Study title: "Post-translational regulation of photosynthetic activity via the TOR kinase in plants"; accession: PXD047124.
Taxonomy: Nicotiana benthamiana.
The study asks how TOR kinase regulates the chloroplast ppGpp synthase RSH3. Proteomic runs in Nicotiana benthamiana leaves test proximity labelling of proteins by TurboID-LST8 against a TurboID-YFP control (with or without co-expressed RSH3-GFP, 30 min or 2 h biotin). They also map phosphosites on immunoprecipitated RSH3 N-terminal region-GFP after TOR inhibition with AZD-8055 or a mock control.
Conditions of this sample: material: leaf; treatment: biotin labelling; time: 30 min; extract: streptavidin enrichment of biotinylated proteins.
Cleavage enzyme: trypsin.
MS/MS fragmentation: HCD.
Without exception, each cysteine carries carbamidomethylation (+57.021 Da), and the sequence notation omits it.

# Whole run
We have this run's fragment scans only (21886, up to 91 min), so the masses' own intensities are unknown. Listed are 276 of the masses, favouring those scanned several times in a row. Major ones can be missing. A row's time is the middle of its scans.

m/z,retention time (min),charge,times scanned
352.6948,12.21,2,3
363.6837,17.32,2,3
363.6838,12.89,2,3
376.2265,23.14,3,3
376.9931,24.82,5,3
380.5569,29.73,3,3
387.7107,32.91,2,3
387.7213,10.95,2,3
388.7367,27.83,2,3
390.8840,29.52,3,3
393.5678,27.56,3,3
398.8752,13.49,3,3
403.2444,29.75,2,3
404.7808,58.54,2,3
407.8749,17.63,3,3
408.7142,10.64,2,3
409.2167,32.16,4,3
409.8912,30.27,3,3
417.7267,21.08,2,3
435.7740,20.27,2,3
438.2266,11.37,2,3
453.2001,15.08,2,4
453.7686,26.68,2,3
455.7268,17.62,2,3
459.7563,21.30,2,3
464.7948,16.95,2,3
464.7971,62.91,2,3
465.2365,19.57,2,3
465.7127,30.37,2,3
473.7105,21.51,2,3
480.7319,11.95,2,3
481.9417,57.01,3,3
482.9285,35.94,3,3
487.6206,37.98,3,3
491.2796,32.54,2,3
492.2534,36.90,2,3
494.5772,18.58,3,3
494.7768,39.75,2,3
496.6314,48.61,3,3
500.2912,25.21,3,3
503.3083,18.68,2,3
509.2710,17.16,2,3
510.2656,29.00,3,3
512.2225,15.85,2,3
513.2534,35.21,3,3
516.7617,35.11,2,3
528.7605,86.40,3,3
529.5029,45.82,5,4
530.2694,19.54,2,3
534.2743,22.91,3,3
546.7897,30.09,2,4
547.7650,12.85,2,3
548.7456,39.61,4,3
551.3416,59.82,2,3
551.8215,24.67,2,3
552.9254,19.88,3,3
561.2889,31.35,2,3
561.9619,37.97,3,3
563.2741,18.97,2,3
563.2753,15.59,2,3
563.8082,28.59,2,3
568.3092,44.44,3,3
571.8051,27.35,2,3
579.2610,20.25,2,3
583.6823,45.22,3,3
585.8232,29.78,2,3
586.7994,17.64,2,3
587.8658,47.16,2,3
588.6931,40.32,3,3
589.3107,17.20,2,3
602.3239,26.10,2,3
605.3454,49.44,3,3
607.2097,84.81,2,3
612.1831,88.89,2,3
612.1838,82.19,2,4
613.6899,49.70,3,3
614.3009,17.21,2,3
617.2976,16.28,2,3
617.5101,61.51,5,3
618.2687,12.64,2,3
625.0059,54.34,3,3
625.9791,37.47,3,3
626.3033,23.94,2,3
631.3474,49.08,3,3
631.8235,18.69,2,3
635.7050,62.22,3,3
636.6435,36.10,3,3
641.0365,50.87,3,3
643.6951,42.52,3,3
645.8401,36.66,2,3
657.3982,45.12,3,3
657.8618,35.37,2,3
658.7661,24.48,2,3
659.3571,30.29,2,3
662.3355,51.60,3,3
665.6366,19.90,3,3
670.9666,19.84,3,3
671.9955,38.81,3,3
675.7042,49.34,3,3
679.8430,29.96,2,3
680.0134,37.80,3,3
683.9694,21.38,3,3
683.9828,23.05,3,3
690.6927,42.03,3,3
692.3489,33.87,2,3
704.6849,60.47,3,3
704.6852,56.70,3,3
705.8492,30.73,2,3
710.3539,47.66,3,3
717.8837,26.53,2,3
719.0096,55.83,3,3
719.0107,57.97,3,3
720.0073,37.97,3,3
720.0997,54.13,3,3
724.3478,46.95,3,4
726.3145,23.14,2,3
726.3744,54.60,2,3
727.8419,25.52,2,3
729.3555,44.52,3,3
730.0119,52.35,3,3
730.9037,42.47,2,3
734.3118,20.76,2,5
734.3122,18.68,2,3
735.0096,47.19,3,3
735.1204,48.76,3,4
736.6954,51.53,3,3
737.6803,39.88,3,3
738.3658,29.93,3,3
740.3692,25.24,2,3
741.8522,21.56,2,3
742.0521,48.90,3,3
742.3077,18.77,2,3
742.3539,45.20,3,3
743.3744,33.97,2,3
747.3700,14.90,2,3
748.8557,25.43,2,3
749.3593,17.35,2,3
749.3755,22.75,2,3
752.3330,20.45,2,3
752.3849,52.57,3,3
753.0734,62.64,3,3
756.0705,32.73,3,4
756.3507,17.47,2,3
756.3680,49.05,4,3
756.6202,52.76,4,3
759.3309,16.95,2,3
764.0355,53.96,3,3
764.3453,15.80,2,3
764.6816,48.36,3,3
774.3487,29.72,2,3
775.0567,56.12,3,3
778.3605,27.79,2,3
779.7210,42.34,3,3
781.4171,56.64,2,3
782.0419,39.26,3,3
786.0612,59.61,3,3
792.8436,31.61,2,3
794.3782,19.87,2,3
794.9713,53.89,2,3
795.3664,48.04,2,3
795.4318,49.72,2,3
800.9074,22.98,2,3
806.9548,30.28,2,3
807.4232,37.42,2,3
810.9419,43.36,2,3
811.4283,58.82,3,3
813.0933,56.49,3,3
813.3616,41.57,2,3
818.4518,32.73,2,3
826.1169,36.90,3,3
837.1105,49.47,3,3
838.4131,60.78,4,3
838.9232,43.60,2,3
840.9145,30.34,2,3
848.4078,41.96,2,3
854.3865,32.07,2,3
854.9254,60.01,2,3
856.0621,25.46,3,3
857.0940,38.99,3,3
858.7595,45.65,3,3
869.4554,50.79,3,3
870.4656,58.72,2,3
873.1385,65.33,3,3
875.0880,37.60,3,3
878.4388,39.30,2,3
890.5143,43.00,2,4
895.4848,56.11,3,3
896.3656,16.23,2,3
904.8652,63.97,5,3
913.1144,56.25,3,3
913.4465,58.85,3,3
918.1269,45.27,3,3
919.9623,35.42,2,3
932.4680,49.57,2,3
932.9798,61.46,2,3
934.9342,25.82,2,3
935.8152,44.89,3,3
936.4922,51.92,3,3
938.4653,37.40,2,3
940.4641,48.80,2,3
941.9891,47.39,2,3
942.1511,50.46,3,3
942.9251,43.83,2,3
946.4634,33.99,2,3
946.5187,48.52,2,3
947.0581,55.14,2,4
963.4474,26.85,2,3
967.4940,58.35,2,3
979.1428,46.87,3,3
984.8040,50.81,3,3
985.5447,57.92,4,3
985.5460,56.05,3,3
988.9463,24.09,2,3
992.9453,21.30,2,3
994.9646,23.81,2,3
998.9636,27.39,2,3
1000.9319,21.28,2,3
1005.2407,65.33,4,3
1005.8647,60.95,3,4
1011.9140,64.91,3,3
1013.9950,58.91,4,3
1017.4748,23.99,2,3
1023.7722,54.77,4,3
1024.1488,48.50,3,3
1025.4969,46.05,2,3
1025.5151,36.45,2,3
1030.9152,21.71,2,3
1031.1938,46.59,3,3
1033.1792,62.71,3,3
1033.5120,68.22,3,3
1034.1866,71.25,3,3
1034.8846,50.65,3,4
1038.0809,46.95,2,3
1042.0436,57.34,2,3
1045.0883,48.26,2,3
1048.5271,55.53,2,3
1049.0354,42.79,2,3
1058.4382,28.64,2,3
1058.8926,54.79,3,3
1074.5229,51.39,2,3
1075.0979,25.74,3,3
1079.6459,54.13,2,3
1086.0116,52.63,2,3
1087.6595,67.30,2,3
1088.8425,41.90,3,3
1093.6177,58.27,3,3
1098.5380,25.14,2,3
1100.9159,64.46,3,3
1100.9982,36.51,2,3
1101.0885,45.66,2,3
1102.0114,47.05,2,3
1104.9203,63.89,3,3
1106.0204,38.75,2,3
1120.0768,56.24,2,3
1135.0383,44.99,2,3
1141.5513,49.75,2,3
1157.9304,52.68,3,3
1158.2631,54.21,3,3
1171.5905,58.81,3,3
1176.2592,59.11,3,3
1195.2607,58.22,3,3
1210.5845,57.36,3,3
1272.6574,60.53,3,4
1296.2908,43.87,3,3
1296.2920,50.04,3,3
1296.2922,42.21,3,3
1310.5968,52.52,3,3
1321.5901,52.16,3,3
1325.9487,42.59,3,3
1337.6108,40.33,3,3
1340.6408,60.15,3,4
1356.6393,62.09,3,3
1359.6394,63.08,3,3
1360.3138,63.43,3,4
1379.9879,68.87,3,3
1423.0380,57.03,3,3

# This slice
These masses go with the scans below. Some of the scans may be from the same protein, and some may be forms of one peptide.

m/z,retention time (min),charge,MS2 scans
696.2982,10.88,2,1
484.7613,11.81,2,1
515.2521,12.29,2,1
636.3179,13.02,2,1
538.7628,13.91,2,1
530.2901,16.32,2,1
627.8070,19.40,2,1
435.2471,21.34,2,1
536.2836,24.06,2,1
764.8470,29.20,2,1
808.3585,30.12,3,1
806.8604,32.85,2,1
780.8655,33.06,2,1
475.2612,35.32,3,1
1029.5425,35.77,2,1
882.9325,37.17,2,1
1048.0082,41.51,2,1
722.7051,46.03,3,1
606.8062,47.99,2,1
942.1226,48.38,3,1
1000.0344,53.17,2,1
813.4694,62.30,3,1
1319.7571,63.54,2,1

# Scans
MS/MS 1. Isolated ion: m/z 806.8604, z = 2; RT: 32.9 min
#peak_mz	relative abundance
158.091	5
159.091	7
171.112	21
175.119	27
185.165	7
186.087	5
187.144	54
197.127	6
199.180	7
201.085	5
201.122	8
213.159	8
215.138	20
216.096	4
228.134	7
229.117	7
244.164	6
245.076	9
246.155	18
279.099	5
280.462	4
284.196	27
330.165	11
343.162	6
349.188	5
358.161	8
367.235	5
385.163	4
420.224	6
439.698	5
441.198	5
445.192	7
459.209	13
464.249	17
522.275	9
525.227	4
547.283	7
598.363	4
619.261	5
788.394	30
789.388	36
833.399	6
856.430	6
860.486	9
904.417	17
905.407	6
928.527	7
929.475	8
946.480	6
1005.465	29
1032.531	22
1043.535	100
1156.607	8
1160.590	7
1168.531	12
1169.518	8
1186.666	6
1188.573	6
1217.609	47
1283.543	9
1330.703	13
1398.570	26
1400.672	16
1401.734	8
Likeliest peptide: TLDDYTVWEEDAR [very strong, 99%]
Fragment matches:
m/z 175.119: y1 +R
m/z 246.155: y2 +A
m/z 619.261: y5 +EED
m/z 904.417: y7 +VW
m/z 1005.465: y8 +T
m/z 1168.531: y9 +Y
m/z 1283.543: y10 +D
m/z 1398.570: y11 +D
m/z 215.138: b2 +TL
m/z 330.165: b3 +D
m/z 445.192: b4 +D
m/z 158.091: y1-NH3
m/z 197.127: b2-H2O
m/z 187.144: a2
m/z 159.091: imm(W)

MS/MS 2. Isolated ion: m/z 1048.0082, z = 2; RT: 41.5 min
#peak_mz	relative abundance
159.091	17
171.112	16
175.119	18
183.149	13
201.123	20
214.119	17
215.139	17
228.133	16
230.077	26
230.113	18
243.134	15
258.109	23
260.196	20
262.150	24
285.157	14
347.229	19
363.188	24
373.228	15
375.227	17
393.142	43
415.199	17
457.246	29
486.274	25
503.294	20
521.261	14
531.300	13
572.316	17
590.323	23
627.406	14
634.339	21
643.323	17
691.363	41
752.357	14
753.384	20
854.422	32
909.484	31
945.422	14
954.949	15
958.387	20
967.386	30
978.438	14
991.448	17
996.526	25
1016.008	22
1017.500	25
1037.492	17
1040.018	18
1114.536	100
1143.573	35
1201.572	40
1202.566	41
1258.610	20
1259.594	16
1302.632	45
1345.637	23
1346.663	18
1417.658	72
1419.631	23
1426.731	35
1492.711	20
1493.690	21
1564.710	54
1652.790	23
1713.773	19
Likeliest peptide: LGVNFFDTSPYYGGTLSEK [very strong, 99%]
Fragment matches:
m/z 363.188: y3 +SEK
m/z 634.339: y6 +GTL
m/z 691.363: y7 +G
m/z 854.422: y8 +Y
m/z 1017.500: y9 +Y
m/z 1114.536: y10 +P
m/z 1201.572: y11 +S
m/z 1302.632: y12 +T
m/z 1417.658: y13 +D
m/z 1564.710: y14 +F
m/z 991.448: y18(2+)
m/z 171.112: b2 +LG
m/z 531.300: b5 +VNF
m/z 503.294: a5
m/z 1202.566: y11 M+1

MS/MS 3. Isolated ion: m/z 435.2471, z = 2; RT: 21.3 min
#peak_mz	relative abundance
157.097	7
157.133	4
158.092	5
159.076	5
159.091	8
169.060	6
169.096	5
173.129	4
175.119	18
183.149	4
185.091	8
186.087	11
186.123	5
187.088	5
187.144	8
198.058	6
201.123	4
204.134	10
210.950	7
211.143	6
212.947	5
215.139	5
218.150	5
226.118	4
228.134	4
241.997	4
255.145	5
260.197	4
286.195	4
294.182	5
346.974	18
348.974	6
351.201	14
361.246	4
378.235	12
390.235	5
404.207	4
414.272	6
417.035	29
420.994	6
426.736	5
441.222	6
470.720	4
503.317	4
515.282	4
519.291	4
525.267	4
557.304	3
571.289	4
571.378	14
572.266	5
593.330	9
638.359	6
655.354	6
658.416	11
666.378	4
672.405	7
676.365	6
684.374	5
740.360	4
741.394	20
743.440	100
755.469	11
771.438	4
Likeliest peptide: KGLGYFGK [strong, 90%]
Fragment matches:
m/z 204.134: y2 +GK
m/z 351.201: y3 +F
m/z 571.289: y5 +GY
m/z 684.374: y6 +L
m/z 741.394: y7 +G
m/z 186.123: b2 +KG
m/z 519.291: b5 +LGY
m/z 169.096: b2-NH3
m/z 426.736: precursor-NH3(2+)

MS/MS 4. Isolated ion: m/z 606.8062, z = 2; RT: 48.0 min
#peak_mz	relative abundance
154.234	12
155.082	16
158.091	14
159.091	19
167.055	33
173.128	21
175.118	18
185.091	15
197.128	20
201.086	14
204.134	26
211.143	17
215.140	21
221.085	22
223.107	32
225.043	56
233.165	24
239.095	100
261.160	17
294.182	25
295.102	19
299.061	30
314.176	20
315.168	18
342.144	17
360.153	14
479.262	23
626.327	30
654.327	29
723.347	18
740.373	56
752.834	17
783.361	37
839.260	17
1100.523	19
Likeliest peptide: (pyro)-QTFINFFQGK [very strong, 99%]
Fragment matches:
m/z 204.134: y2 +GK
m/z 479.262: y4 +FQ
m/z 626.327: y5 +F
m/z 740.373: y6 +N
m/z 360.153: b3 +(pyro)-QTF
m/z 315.168: y3-NH3
m/z 723.347: y6-NH3
m/z 342.144: b3-H2O
m/z 185.091: a2

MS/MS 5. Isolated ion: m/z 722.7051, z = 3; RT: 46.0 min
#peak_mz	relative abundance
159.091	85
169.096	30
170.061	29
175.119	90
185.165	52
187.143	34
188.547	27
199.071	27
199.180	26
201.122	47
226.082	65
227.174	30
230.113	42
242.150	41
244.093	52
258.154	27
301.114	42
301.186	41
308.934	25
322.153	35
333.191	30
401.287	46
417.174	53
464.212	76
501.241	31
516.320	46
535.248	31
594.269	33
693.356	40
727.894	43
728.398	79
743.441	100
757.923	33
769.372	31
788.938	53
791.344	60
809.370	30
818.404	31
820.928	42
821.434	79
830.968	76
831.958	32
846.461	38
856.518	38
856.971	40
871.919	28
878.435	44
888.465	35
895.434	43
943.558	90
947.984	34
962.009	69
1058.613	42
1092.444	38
Likeliest peptide: ENFDFRPGM(ox)ISINLDLLR [very strong, 99%]
Fragment matches:
m/z 175.119: y1 +R
m/z 401.287: y3 +LL
m/z 516.320: y4 +D
m/z 743.441: y6 +NL
m/z 856.518: y7 +I
m/z 943.558: y8 +S
m/z 830.968: y14(2+)
m/z 888.465: y15(2+) +D
m/z 962.009: y16(2+) +F
m/z 244.093: b2 +EN
m/z 809.370: b6
m/z 769.372: b13(2+)
m/z 226.082: b2-H2O
m/z 791.344: b6-H2O
m/z 1092.444: b9-H2O

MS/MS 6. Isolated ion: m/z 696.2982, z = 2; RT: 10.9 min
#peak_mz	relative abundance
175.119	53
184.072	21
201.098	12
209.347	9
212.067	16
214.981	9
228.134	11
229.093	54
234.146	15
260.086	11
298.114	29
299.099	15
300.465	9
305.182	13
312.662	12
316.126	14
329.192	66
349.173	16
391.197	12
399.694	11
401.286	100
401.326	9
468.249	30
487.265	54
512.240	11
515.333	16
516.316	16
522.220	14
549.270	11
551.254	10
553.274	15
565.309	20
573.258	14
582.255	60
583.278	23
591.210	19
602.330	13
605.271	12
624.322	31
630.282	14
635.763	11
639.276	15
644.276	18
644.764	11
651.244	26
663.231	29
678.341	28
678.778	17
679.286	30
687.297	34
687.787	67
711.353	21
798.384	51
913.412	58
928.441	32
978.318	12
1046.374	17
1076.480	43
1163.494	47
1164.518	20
Likeliest peptide: NNSYDSSHGTPGR [very strong, 99%]
Fragment matches:
m/z 175.119: y1 +R
m/z 329.192: y3 +PG
m/z 487.265: y5 +GT
m/z 624.322: y6 +H
m/z 312.662: y6(2+)
m/z 711.353: y7 +S
m/z 798.384: y8 +S
m/z 399.694: y8(2+)
m/z 913.412: y9 +D
m/z 1076.480: y10 +Y
m/z 1163.494: y11 +S
m/z 582.255: y11(2+)
m/z 639.276: y12(2+) +N
m/z 229.093: b2 +NN
m/z 316.126: b3 +S
m/z 573.258: y11-H2O(2+)
m/z 630.282: y12-H2O(2+)
m/z 212.067: b2-NH3
m/z 298.114: b3-H2O
m/z 299.099: b3-NH3
m/z 663.231: b6-H2O
m/z 1046.374: b10-NH3
m/z 201.098: a2
m/z 687.297: precursor-H2O(2+)
m/z 687.787: precursor-NH3(2+)

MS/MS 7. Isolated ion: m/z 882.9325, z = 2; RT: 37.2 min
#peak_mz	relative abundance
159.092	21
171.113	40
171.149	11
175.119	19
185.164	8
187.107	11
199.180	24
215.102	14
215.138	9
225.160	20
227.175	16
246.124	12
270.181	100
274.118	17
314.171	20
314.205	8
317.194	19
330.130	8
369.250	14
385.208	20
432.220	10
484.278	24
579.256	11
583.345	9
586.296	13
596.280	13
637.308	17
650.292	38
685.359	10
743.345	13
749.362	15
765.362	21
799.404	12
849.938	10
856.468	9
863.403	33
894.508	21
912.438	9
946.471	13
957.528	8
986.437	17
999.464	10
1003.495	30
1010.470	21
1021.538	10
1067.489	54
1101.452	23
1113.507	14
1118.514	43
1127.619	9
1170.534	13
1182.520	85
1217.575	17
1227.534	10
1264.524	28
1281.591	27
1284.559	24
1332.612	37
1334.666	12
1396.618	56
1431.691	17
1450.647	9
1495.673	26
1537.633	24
Likeliest peptide: GLVVDVDGFNVAM(ox)DAAR [very strong, 99%]
Fragment matches:
m/z 175.119: y1 +R
m/z 317.194: y3 +AA
m/z 432.220: y4 +D
m/z 579.256: y5 +M(ox)
m/z 650.292: y6 +A
m/z 749.362: y7 +V
m/z 863.403: y8 +N
m/z 1010.470: y9 +F
m/z 1067.489: y10 +G
m/z 1182.520: y11 +D
m/z 1281.591: y12 +V
m/z 1396.618: y13 +D
m/z 1495.673: y14 +V
m/z 171.113: b2 +GL
m/z 270.181: b3 +V
m/z 369.250: b4 +V
m/z 484.278: b5 +D
m/z 583.345: b6 +V
m/z 586.296: y6-CH4SO
m/z 685.359: y7-CH4SO
m/z 799.404: y8-CH4SO
m/z 946.471: y9-CH4SO
m/z 1003.495: y10-CH4SO
m/z 1332.612: y13-CH4SO
m/z 1431.691: y14-CH4SO
m/z 187.107: int. VD-CO
m/z 215.102: int. VD
m/z 314.171: int. VVD
m/z 330.130: int. DVD

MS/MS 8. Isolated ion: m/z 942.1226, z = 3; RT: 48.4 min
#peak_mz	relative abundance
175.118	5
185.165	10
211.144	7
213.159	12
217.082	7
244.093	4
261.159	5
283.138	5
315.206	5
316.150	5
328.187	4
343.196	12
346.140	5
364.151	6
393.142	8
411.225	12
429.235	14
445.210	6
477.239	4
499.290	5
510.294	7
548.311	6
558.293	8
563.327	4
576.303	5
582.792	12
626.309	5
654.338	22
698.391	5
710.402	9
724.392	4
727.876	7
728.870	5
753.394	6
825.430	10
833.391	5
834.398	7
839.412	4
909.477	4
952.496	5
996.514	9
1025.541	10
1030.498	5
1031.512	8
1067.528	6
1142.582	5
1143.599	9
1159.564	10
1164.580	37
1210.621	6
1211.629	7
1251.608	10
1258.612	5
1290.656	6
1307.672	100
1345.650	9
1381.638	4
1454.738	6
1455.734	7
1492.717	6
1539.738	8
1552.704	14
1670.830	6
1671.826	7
Likeliest peptide: LGGSALAQAFDQIGDESPDLDDVSYLK [weak, 40%]
Fragment matches:
m/z 510.294: y4
m/z 724.392: y6 +DV
m/z 839.412: y7 +D
m/z 952.496: y8 +L
m/z 1067.528: y9 +D
m/z 1164.580: y10 +P
m/z 582.792: y10(2+)
m/z 1251.608: y11 +S
m/z 626.309: y11(2+)
m/z 1552.704: y14 +GDE
m/z 833.391: y15(2+) +I
m/z 499.290: b6
m/z 698.391: b8 +AQ
m/z 1031.512: b11 +AFD
m/z 1159.564: b12 +Q
m/z 343.196: int. SALA

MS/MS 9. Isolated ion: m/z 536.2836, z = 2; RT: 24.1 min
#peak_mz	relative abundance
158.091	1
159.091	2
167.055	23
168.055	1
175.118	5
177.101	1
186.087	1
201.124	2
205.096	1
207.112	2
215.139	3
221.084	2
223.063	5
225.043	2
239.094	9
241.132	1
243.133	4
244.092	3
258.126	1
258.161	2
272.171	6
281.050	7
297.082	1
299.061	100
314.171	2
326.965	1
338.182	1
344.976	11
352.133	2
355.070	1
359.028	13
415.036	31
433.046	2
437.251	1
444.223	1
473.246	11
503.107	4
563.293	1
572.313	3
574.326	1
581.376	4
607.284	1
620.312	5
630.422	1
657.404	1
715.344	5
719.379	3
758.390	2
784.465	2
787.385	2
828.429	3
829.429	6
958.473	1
Likeliest peptide: IEAWVPGSGR [strong, 90%]
Fragment matches:
m/z 175.118: y1 +R
m/z 473.246: y5
m/z 572.313: y6 +V
m/z 758.390: y7 +W
m/z 829.429: y8 +A
m/z 958.473: y9 +E
m/z 243.133: b2 +IE
m/z 314.171: b3 +A
m/z 158.091: y1-NH3
m/z 215.139: a2
m/z 159.091: imm(W)

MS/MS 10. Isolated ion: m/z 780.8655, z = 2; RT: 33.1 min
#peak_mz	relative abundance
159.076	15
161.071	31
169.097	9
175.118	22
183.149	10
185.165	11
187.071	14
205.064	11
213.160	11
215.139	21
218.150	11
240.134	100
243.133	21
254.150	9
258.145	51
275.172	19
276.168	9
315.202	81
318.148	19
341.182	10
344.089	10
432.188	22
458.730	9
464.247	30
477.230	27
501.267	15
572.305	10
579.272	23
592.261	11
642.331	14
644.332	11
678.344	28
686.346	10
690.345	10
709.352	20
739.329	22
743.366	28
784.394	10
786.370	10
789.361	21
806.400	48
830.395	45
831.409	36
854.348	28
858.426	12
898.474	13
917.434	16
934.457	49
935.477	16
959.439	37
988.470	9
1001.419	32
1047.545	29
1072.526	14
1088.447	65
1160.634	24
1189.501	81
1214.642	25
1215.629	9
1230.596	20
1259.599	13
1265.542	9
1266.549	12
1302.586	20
Likeliest peptide: GTVLTSFDFDSDQK with an M+1 precursor [very strong, 99%]
Fragment matches:
m/z 275.172: y2 +QK
m/z 477.230: y4 +SD
m/z 592.261: y5 +D
m/z 739.329: y6 +F
m/z 854.348: y7 +D
m/z 1001.419: y8 +F
m/z 1088.447: y9 +S
m/z 1189.501: y10 +T
m/z 1302.586: y11 +L
m/z 159.076: b2 +GT
m/z 258.145: b3 +V
m/z 240.134: b3-H2O

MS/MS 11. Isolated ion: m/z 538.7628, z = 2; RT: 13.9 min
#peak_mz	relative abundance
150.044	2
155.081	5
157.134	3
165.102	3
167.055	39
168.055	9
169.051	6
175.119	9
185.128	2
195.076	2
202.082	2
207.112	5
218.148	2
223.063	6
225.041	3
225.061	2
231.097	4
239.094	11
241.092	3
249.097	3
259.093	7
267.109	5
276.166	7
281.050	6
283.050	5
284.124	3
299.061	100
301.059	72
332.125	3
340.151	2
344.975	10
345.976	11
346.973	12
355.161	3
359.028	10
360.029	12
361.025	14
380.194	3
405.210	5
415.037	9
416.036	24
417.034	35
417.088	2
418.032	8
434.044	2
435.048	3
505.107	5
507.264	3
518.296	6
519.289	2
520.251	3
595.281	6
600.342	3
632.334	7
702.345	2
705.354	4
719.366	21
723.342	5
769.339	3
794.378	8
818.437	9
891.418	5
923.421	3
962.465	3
Likeliest peptide: EEVSNLETR [strong, 90%]
Fragment matches:
m/z 175.119: y1 +R
m/z 276.166: y2 +T
m/z 405.210: y3 +E
m/z 518.296: y4 +L
m/z 632.334: y5 +N
m/z 719.366: y6 +S
m/z 818.437: y7 +V
m/z 259.093: b2 +EE
m/z 702.345: y6-NH3
m/z 340.151: b3-H2O
m/z 231.097: a2

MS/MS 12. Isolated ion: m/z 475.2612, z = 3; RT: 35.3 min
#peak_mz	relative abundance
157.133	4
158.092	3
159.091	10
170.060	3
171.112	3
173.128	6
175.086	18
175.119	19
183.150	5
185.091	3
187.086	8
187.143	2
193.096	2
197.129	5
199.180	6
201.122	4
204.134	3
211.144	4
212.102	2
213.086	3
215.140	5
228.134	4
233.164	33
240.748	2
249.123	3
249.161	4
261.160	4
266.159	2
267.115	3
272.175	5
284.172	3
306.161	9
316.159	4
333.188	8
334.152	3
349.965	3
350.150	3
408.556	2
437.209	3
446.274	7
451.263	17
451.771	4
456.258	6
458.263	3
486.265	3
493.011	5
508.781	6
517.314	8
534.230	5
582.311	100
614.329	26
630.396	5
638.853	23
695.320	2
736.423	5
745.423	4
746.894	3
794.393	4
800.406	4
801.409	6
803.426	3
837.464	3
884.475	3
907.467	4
Likeliest peptide: FIFDRDIAISAR [very strong, 99%]
Fragment matches:
m/z 175.119: y1 +R
m/z 333.188: y3 +SA
m/z 446.274: y4 +I
m/z 517.314: y5 +A
m/z 630.396: y6 +I
m/z 745.423: y7 +D
m/z 451.263: y8(2+) +R
m/z 508.781: y9(2+) +D
m/z 582.311: y10(2+) +F
m/z 638.853: y11(2+) +I
m/z 261.160: b2 +FI
m/z 794.393: b6
m/z 907.467: b7 +I
m/z 158.092: y1-NH3
m/z 316.159: y3-NH3
m/z 233.164: a2
m/z 173.128: int. IS-CO
m/z 201.122: int. IS
m/z 456.258: int. RDIA
m/z 534.230: int. FDRD

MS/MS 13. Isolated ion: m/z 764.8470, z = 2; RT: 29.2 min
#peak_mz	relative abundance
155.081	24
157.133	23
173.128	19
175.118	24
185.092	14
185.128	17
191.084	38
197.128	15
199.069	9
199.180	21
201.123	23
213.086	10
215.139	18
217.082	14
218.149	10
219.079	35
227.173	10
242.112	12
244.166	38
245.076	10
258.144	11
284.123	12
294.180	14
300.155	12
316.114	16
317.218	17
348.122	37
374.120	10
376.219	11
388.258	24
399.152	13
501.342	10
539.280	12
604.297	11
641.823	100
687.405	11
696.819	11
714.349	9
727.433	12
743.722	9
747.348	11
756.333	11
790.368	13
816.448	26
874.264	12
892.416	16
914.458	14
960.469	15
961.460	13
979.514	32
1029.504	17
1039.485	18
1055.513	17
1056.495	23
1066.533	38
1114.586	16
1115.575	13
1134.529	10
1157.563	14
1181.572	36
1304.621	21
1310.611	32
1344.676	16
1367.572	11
Likeliest peptide: M(ox)AEDSYEDAIAGLK [very strong, 99%]
Fragment matches:
m/z 317.218: y3 +GLK
m/z 388.258: y4 +A
m/z 501.342: y5 +I
m/z 687.405: y7 +DA
m/z 816.448: y8 +E
m/z 979.514: y9 +Y
m/z 1066.533: y10 +S
m/z 1181.572: y11 +D
m/z 1310.611: y12 +E
m/z 219.079: b2 +M(ox)A
m/z 348.122: b3 +E
m/z 155.081: b2-CH4SO
m/z 284.123: b3-CH4SO
m/z 399.152: b4-CH4SO
m/z 191.084: a2
m/z 756.333: precursor-NH3(2+)
m/z 300.155: int. DAI
m/z 316.114: int. AED

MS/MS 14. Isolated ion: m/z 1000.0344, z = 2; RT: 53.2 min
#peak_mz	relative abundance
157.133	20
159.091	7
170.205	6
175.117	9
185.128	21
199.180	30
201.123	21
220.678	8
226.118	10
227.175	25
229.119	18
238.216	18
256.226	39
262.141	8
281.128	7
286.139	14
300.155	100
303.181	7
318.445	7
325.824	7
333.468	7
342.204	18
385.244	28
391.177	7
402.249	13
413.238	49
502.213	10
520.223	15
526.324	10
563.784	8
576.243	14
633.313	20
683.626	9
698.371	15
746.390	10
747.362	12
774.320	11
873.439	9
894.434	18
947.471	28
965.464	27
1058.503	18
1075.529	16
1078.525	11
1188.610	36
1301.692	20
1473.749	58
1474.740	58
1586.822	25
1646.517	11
Likeliest peptide: AIDILGDILQNSLLEEDK [very strong, 99%]
Fragment matches:
m/z 262.141: y2 +DK
m/z 391.177: y3 +E
m/z 520.223: y4 +E
m/z 633.313: y5 +L
m/z 746.390: y6 +L
m/z 947.471: y8 +NS
m/z 1075.529: y9 +Q
m/z 1188.610: y10 +L
m/z 1301.692: y11 +I
m/z 1473.749: y13 +GD
m/z 1586.822: y14 +L
m/z 185.128: b2 +AI
m/z 300.155: b3 +D
m/z 413.238: b4 +I
m/z 526.324: b5 +L
m/z 698.371: b7 +GD
m/z 502.213: y4-H2O
m/z 1058.503: y9-NH3
m/z 157.133: a2
m/z 385.244: a4
m/z 199.180: int. IL-CO
m/z 201.123: int. SL
m/z 227.175: int. IL
m/z 229.119: int. ID
m/z 286.139: int. LGD
m/z 342.204: int. IDI
m/z 1474.740: y13 M+1

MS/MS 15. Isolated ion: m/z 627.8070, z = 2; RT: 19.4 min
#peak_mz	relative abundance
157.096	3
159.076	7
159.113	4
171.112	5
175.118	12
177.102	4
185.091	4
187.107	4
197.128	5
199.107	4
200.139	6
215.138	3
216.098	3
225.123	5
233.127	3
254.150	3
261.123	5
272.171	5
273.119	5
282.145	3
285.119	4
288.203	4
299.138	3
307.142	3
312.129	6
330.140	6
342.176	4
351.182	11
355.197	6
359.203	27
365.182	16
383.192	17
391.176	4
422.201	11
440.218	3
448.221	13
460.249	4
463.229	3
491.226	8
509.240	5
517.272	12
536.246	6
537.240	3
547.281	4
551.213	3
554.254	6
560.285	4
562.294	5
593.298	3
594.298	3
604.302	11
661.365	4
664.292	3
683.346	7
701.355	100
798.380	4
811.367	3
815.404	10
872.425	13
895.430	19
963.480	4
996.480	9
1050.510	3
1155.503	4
Likeliest peptide: (pyro)-QLGTGNPSGTPSR [very strong, 99%]
Fragment matches:
m/z 175.118: y1 +R
m/z 359.203: y3 +PS
m/z 460.249: y4 +T
m/z 517.272: y5 +G
m/z 604.302: y6 +S
m/z 701.355: y7 +P
m/z 351.182: y7(2+)
m/z 815.404: y8 +N
m/z 872.425: y9 +G
m/z 225.123: b2 +(pyro)-QL
m/z 282.145: b3 +G
m/z 383.192: b4 +T
m/z 440.218: b5 +G
m/z 554.254: b6 +N
m/z 342.176: y3-NH3
m/z 683.346: y7-H2O
m/z 798.380: y8-NH3
m/z 365.182: b4-H2O
m/z 422.201: b5-H2O
m/z 536.246: b6-H2O
m/z 197.128: a2
m/z 254.150: a3
m/z 355.197: a4
m/z 157.096: int. PS-CO
m/z 159.076: int. GT
m/z 171.112: int. LG
m/z 185.091: int. PS
m/z 199.107: int. TP
m/z 216.098: int. GTG
m/z 273.119: int. TGN
m/z 330.140: int. GTGN
Another precursor seems to contribute: VSEQFIDECK/2 at m/z 627.79, with b2 187.107, y2 307.142, y4 551.213, y5 664.292, y6 811.367, y9 1155.503

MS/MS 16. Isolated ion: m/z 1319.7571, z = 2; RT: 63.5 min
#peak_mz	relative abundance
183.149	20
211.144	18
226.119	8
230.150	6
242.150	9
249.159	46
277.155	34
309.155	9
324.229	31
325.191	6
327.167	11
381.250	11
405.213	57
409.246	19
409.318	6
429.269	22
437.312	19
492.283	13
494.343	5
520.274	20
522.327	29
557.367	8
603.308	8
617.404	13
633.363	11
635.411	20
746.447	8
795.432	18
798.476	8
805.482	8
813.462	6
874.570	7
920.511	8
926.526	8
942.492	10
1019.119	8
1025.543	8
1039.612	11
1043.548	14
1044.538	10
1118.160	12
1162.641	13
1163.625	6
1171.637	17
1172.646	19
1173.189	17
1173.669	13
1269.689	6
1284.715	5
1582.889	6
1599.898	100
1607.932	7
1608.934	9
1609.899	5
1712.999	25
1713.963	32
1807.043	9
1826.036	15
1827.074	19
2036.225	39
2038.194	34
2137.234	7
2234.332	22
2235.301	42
Likeliest peptide: YIQPTPILLPINILEDFTKPLSL [very strong, 99%]
Fragment matches:
m/z 429.269: y4
m/z 557.367: y5 +K
m/z 805.482: y7 +FT
m/z 920.511: y8 +D
m/z 1162.641: y10 +LE
m/z 1599.898: y14
m/z 1712.999: y15 +L
m/z 1826.036: y16 +L
m/z 2036.225: y18 +PI
m/z 2137.234: y19 +T
m/z 2234.332: y20 +P
m/z 277.155: b2 +YI
m/z 405.213: b3 +Q
m/z 603.308: b5 +PT
m/z 813.462: b7 +PI
m/z 926.526: b8 +L
m/z 1039.612: b9 +L
m/z 1582.889: y14-NH3
m/z 1173.189: y21-NH3(2+)
m/z 795.432: b7-H2O
m/z 249.159: a2
m/z 183.149: int. PI-CO
m/z 211.144: int. PI
m/z 226.119: int. QP
m/z 230.150: int. TK
m/z 242.150: int. IQ
m/z 309.155: int. QPT-H2O
m/z 324.229: int. PIL
m/z 327.167: int. QPT
m/z 409.246: int. PTPI
m/z 437.312: int. PILL
m/z 522.327: int. PTPIL
m/z 635.411: int. PTPILL

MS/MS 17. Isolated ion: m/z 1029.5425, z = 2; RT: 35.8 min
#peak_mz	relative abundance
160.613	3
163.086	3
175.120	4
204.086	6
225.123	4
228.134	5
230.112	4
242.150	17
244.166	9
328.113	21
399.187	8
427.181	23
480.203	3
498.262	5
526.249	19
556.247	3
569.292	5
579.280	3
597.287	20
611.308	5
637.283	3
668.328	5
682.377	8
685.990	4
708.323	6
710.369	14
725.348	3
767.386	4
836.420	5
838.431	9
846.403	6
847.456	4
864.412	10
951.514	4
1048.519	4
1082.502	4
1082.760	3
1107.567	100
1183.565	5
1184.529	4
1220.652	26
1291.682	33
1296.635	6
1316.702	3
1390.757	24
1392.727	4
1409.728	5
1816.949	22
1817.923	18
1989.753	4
Likeliest peptide: IQPDDVVALPYSSGTTGLPK [strong, 90%]
Fragment matches:
m/z 244.166: y2 +PK
m/z 847.456: y9
m/z 1107.567: y11 +PY
m/z 1220.652: y12 +L
m/z 1291.682: y13 +A
m/z 1390.757: y14 +V
m/z 242.150: b2 +IQ
m/z 668.328: b6
m/z 767.386: b7 +V
m/z 838.431: b8 +A
m/z 951.514: b9 +L
m/z 225.123: b2-NH3
m/z 328.113: int. PDD
m/z 427.181: int. PDDV
m/z 526.249: int. PDDVV
m/z 597.287: int. PDDVVA

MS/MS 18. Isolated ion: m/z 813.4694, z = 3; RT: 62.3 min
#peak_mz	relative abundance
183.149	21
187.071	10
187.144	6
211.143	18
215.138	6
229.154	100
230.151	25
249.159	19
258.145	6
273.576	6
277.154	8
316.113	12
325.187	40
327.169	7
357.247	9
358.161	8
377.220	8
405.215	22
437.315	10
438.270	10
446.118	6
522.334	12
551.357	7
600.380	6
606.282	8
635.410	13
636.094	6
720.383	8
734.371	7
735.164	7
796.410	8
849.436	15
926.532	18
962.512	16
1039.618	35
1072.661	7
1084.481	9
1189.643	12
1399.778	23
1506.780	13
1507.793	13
Relative to scan 16, this peptide measures about 200.11 Da lighter. The peaks in common include scan 16's b2, b3, b8 and b9. Shifted by that mass: scan 16's y4 to 229.154 (y2 here), y5 to 357.247 (y3 here), y8 to 720.383 (y6 here), y10 to 962.512 (y8 here), y14 to 1399.778 (y12 here).
Likeliest peptide: YIQPTPILLPINILEDFTKPL [very strong, 99%]
Fragment matches:
m/z 229.154: y2 +PL
m/z 357.247: y3 +K
m/z 720.383: y6 +DFT
m/z 849.436: y7 +E
m/z 962.512: y8 +L
m/z 1189.643: y10 +NI
m/z 1399.778: y12 +PI
m/z 277.154: b2 +YI
m/z 405.215: b3 +Q
m/z 926.532: b8
m/z 1039.618: b9 +L
m/z 211.143: y2-H2O
m/z 796.410: b7-NH3
m/z 249.159: a2
m/z 377.220: a3
m/z 230.151: int. TK
m/z 325.187: int. PIN
m/z 358.161: int. LED
m/z 438.270: int. LPIN
m/z 551.357: int. PINIL
m/z 635.410: int. PTPILL

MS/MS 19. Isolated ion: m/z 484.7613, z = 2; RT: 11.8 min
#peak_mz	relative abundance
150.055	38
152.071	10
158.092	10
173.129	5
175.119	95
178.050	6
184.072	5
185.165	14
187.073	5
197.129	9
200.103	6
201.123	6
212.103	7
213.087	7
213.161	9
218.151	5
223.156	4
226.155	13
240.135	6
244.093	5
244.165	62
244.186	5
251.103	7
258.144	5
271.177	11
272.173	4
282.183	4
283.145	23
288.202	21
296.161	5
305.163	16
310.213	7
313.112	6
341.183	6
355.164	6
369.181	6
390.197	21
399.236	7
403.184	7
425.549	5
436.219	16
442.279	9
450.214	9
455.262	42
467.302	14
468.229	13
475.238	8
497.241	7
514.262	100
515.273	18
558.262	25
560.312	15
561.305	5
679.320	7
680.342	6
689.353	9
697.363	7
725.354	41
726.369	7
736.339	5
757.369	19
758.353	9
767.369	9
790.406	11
Likeliest peptide: RLEDPNPK [strong, 85%]
Fragment matches:
m/z 244.165: y2 +PK
m/z 455.262: y4 +PN
m/z 399.236: b3 +RLE
m/z 514.262: b4 +D
m/z 725.354: b6 +PN
m/z 226.155: y2-H2O
m/z 341.183: y3-NH3
m/z 497.241: b4-NH3
m/z 697.363: a6

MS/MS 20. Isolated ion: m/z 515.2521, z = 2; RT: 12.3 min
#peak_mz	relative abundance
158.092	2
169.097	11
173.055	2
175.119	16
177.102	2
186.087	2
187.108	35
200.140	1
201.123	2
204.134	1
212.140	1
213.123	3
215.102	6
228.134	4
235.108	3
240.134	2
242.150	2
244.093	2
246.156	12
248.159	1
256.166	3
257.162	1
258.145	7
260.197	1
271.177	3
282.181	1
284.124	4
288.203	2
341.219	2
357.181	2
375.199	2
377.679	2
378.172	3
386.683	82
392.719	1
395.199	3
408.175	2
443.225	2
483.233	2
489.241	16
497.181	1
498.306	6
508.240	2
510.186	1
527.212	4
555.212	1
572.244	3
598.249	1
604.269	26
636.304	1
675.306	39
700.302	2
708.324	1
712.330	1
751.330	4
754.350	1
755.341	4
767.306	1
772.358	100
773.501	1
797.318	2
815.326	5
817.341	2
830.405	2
Likeliest peptide: SGLPADNEAR [very strong, 99%]
Fragment matches:
m/z 175.119: y1 +R
m/z 246.156: y2 +A
m/z 375.199: y3 +E
m/z 489.241: y4 +N
m/z 604.269: y5 +D
m/z 675.306: y6 +A
m/z 772.358: y7 +P
m/z 386.683: y7(2+)
m/z 443.225: y8(2+) +L
m/z 258.145: b3 +SGL
m/z 158.092: y1-NH3
m/z 754.350: y7-H2O
m/z 377.679: y7-H2O(2+)
m/z 378.172: y7-NH3(2+)
m/z 240.134: b3-H2O
m/z 169.097: int. PA
m/z 244.093: int. NE
m/z 282.181: int. LPA
m/z 284.124: int. PAD
m/z 527.212: int. PADNE
m/z 598.249: int. PADNEA

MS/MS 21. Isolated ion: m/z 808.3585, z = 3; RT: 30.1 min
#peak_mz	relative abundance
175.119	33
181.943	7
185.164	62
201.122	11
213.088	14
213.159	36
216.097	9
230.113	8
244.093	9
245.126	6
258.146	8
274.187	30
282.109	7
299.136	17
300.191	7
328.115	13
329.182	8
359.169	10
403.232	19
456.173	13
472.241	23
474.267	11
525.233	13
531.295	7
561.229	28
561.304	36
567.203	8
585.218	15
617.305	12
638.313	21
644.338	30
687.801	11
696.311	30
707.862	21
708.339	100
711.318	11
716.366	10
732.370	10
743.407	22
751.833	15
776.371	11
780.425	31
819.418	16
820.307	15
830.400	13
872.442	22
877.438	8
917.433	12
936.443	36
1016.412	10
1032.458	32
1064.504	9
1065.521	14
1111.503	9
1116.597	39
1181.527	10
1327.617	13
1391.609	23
Likeliest peptide: VISGDPFNSDPDDQEVM(ox)SAEVR [very strong, 99%]
Fragment matches:
m/z 175.119: y1 +R
m/z 274.187: y2 +V
m/z 403.232: y3 +E
m/z 474.267: y4 +A
m/z 561.304: y5 +S
m/z 708.339: y6 +M(ox)
m/z 936.443: y8 +EV
m/z 1064.504: y9 +Q
m/z 1391.609: y12 +PDD
m/z 696.311: y12(2+)
m/z 213.159: b2 +VI
m/z 300.191: b3 +S
m/z 472.241: b5 +GD
m/z 716.366: b7 +PF
m/z 830.400: b8 +N
m/z 917.433: b9 +S
m/z 1032.458: b10 +D
m/z 644.338: y6-CH4SO
m/z 743.407: y7-CH4SO
m/z 872.442: y8-CH4SO
m/z 1327.617: y12-CH4SO
m/z 687.801: y12-NH3(2+)
m/z 1111.503: b11-H2O
m/z 185.164: a2
m/z 201.122: int. IS
m/z 213.088: int. DP
m/z 216.097: int. DQ-CO
m/z 244.093: int. DQ
m/z 245.126: int. PF
m/z 258.146: int. ISG
m/z 328.115: int. DPD
m/z 359.169: int. PFN
m/z 456.173: int. PDDQ
m/z 561.229: int. PFNSD
m/z 585.218: int. PDDQE

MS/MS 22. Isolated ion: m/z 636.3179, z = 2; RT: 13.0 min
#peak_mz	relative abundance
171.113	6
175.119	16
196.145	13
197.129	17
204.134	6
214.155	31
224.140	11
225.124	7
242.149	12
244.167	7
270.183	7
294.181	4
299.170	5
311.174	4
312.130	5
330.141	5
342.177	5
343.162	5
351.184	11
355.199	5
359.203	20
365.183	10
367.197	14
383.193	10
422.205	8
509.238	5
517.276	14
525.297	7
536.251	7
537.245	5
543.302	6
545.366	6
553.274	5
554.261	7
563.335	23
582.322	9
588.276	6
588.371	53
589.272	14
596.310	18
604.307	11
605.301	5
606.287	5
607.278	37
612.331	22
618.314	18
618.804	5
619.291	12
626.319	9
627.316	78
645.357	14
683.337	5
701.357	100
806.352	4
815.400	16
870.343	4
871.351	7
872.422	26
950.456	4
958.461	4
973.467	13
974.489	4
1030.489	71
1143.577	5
Relative to scan 15, this peptide measures about 17.02 Da heavier. Recurring here: scan 15's y1, y3, y5, y6, y7, y7(2+), y8 and y9. Shifted by that mass: that scan's b2 to 242.149, b3 to 299.170.
Likeliest peptide: QLGTGNPSGTPSR [very strong, 99%]
Fragment matches:
m/z 175.119: y1 +R
m/z 359.203: y3 +PS
m/z 517.276: y5 +GT
m/z 604.307: y6 +S
m/z 701.357: y7 +P
m/z 351.184: y7(2+)
m/z 815.400: y8 +N
m/z 872.422: y9 +G
m/z 973.467: y10 +T
m/z 1030.489: y11 +G
m/z 1143.577: y12 +L
m/z 242.149: b2 +QL
m/z 299.170: b3 +G
m/z 342.177: y3-NH3
m/z 683.337: y7-H2O
m/z 224.140: b2-H2O
m/z 225.124: b2-NH3
m/z 383.193: b4-NH3
m/z 553.274: b6-H2O
m/z 554.261: b6-NH3
m/z 214.155: a2
m/z 627.316: precursor-H2O(2+)
m/z 171.113: int. LG
m/z 330.141: int. GTGN
m/z 343.162: int. PSGT

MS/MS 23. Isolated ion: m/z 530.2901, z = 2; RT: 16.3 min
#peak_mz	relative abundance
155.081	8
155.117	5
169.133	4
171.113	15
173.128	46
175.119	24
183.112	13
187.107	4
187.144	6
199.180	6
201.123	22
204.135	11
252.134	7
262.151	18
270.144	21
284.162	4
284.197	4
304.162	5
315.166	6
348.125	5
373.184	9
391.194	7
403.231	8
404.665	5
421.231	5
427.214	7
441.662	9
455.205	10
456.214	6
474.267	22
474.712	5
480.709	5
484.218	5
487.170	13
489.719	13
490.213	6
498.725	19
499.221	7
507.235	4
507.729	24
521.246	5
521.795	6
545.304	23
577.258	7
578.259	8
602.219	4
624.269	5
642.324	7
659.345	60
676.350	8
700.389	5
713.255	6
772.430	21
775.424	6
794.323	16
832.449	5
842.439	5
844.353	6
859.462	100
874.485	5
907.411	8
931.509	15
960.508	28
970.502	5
Likeliest peptide: VTSLNAAVER [strong, 90%]
Fragment matches:
m/z 175.119: y1 +R
m/z 304.162: y2 +E
m/z 403.231: y3 +V
m/z 474.267: y4 +A
m/z 545.304: y5 +A
m/z 659.345: y6 +N
m/z 772.430: y7 +L
m/z 859.462: y8 +S
m/z 960.508: y9 +T
m/z 201.123: b2 +VT
m/z 642.324: y6-NH3
m/z 842.439: y8-NH3
m/z 421.231: y8-H2O(2+)
m/z 183.112: b2-H2O
m/z 270.144: b3-H2O
m/z 173.128: a2
m/z 171.113: int. AV
m/z 315.166: int. SLN

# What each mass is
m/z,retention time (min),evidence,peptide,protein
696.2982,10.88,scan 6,NNSYDSSHGTPGR,RIN4
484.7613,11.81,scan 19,RLEDPNPK,mitochondrial processing peptidase (A0A1S4ABI5)
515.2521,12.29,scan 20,SGLPADNEAR,Alanine--tRNA ligase (A0A1S4B5E8)
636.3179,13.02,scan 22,QLGTGNPSGTPSR,RIN4
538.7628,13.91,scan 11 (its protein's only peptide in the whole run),EEVSNLETR,Uncharacterized protein LOC104237614 (A0A1U7XT65) (rests on one peptide)
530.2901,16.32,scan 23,VTSLNAAVER,Alanine--tRNA ligase (A0A1S4B5E8)
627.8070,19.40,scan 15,(pyro)-QLGTGNPSGTPSR,RIN4
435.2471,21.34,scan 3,KGLGYFGK,atpI
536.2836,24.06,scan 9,IEAWVPGSGR,Lysine--tRNA ligase (A0A1U7WKX1)
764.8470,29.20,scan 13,M(ox)AEDSYEDAIAGLK,Carbonic anhydrase (A0A1U7YZ98)
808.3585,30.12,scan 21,VISGDPFNSDPDDQEVM(ox)SAEVR,CHLI
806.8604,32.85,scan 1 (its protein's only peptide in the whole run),TLDDYTVWEEDAR,Uncharacterized protein LOC104220433 (A0A1U7VNX9) (rests on one peptide)
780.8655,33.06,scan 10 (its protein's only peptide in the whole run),GTVLTSFDFDSDQK with an M+1 precursor,monodehydroascorbate reductase (NADH) (A0A1U7VK36) (rests on one peptide)
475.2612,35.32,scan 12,FIFDRDIAISAR,mitochondrial processing peptidase (A0A1S4ABI5)
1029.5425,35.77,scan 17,IQPDDVVALPYSSGTTGLPK,4CL1 (or a close relative)
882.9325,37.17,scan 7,GLVVDVDGFNVAM(ox)DAAR,Alanine--tRNA ligase (A0A1S4B5E8)
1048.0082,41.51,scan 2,LGVNFFDTSPYYGGTLSEK,L-galactose dehydrogenase (A0A1U7W451)
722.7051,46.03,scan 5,ENFDFRPGM(ox)ISINLDLLR,S-adenosylmethionine synthase (A0A1U7W6T8)
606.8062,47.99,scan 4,(pyro)-QTFINFFQGK,Alanine--tRNA ligase (A0A1S4B5E8)
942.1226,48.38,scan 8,LGGSALAQAFDQIGDESPDLDDVSYLK (only a guess),-
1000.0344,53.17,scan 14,AIDILGDILQNSLLEEDK,mitochondrial processing peptidase (A0A1S4ABI5)
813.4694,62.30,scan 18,YIQPTPILLPINILEDFTKPL,atpI
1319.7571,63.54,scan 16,YIQPTPILLPINILEDFTKPLSL,atpI

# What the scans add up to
- Scans 3, 16 and 18: 3 peptides of ATP synthase subunit a, chloroplastic (atpI, Q3C1H1, Nicotiana sylvestris). These scans cover residues 156-186 of its 247 residues.
- Scans 4, 7, 20 and 23: 4 peptides of Alanine--tRNA ligase (LOC107804690, A0A1S4B5E8, Nicotiana tabacum). These scans cover residues 90-99, 222-231, 509-525 and 855-864 of its 1027 residues.
- Scans 6, 15 and 22: 2 peptides of RPM1-interacting protein 4 (RIN4, A0A1P8SF00, Nicotiana benthamiana). These scans cover residues 165-177 and 231-243 of its 262 residues.
- Scans 12, 14 and 19: 3 peptides of mitochondrial processing peptidase (LOC107795839, A0A1S4ABI5, Nicotiana tabacum). These scans cover residues 67-74, 193-210 and 499-510 of its 531 residues.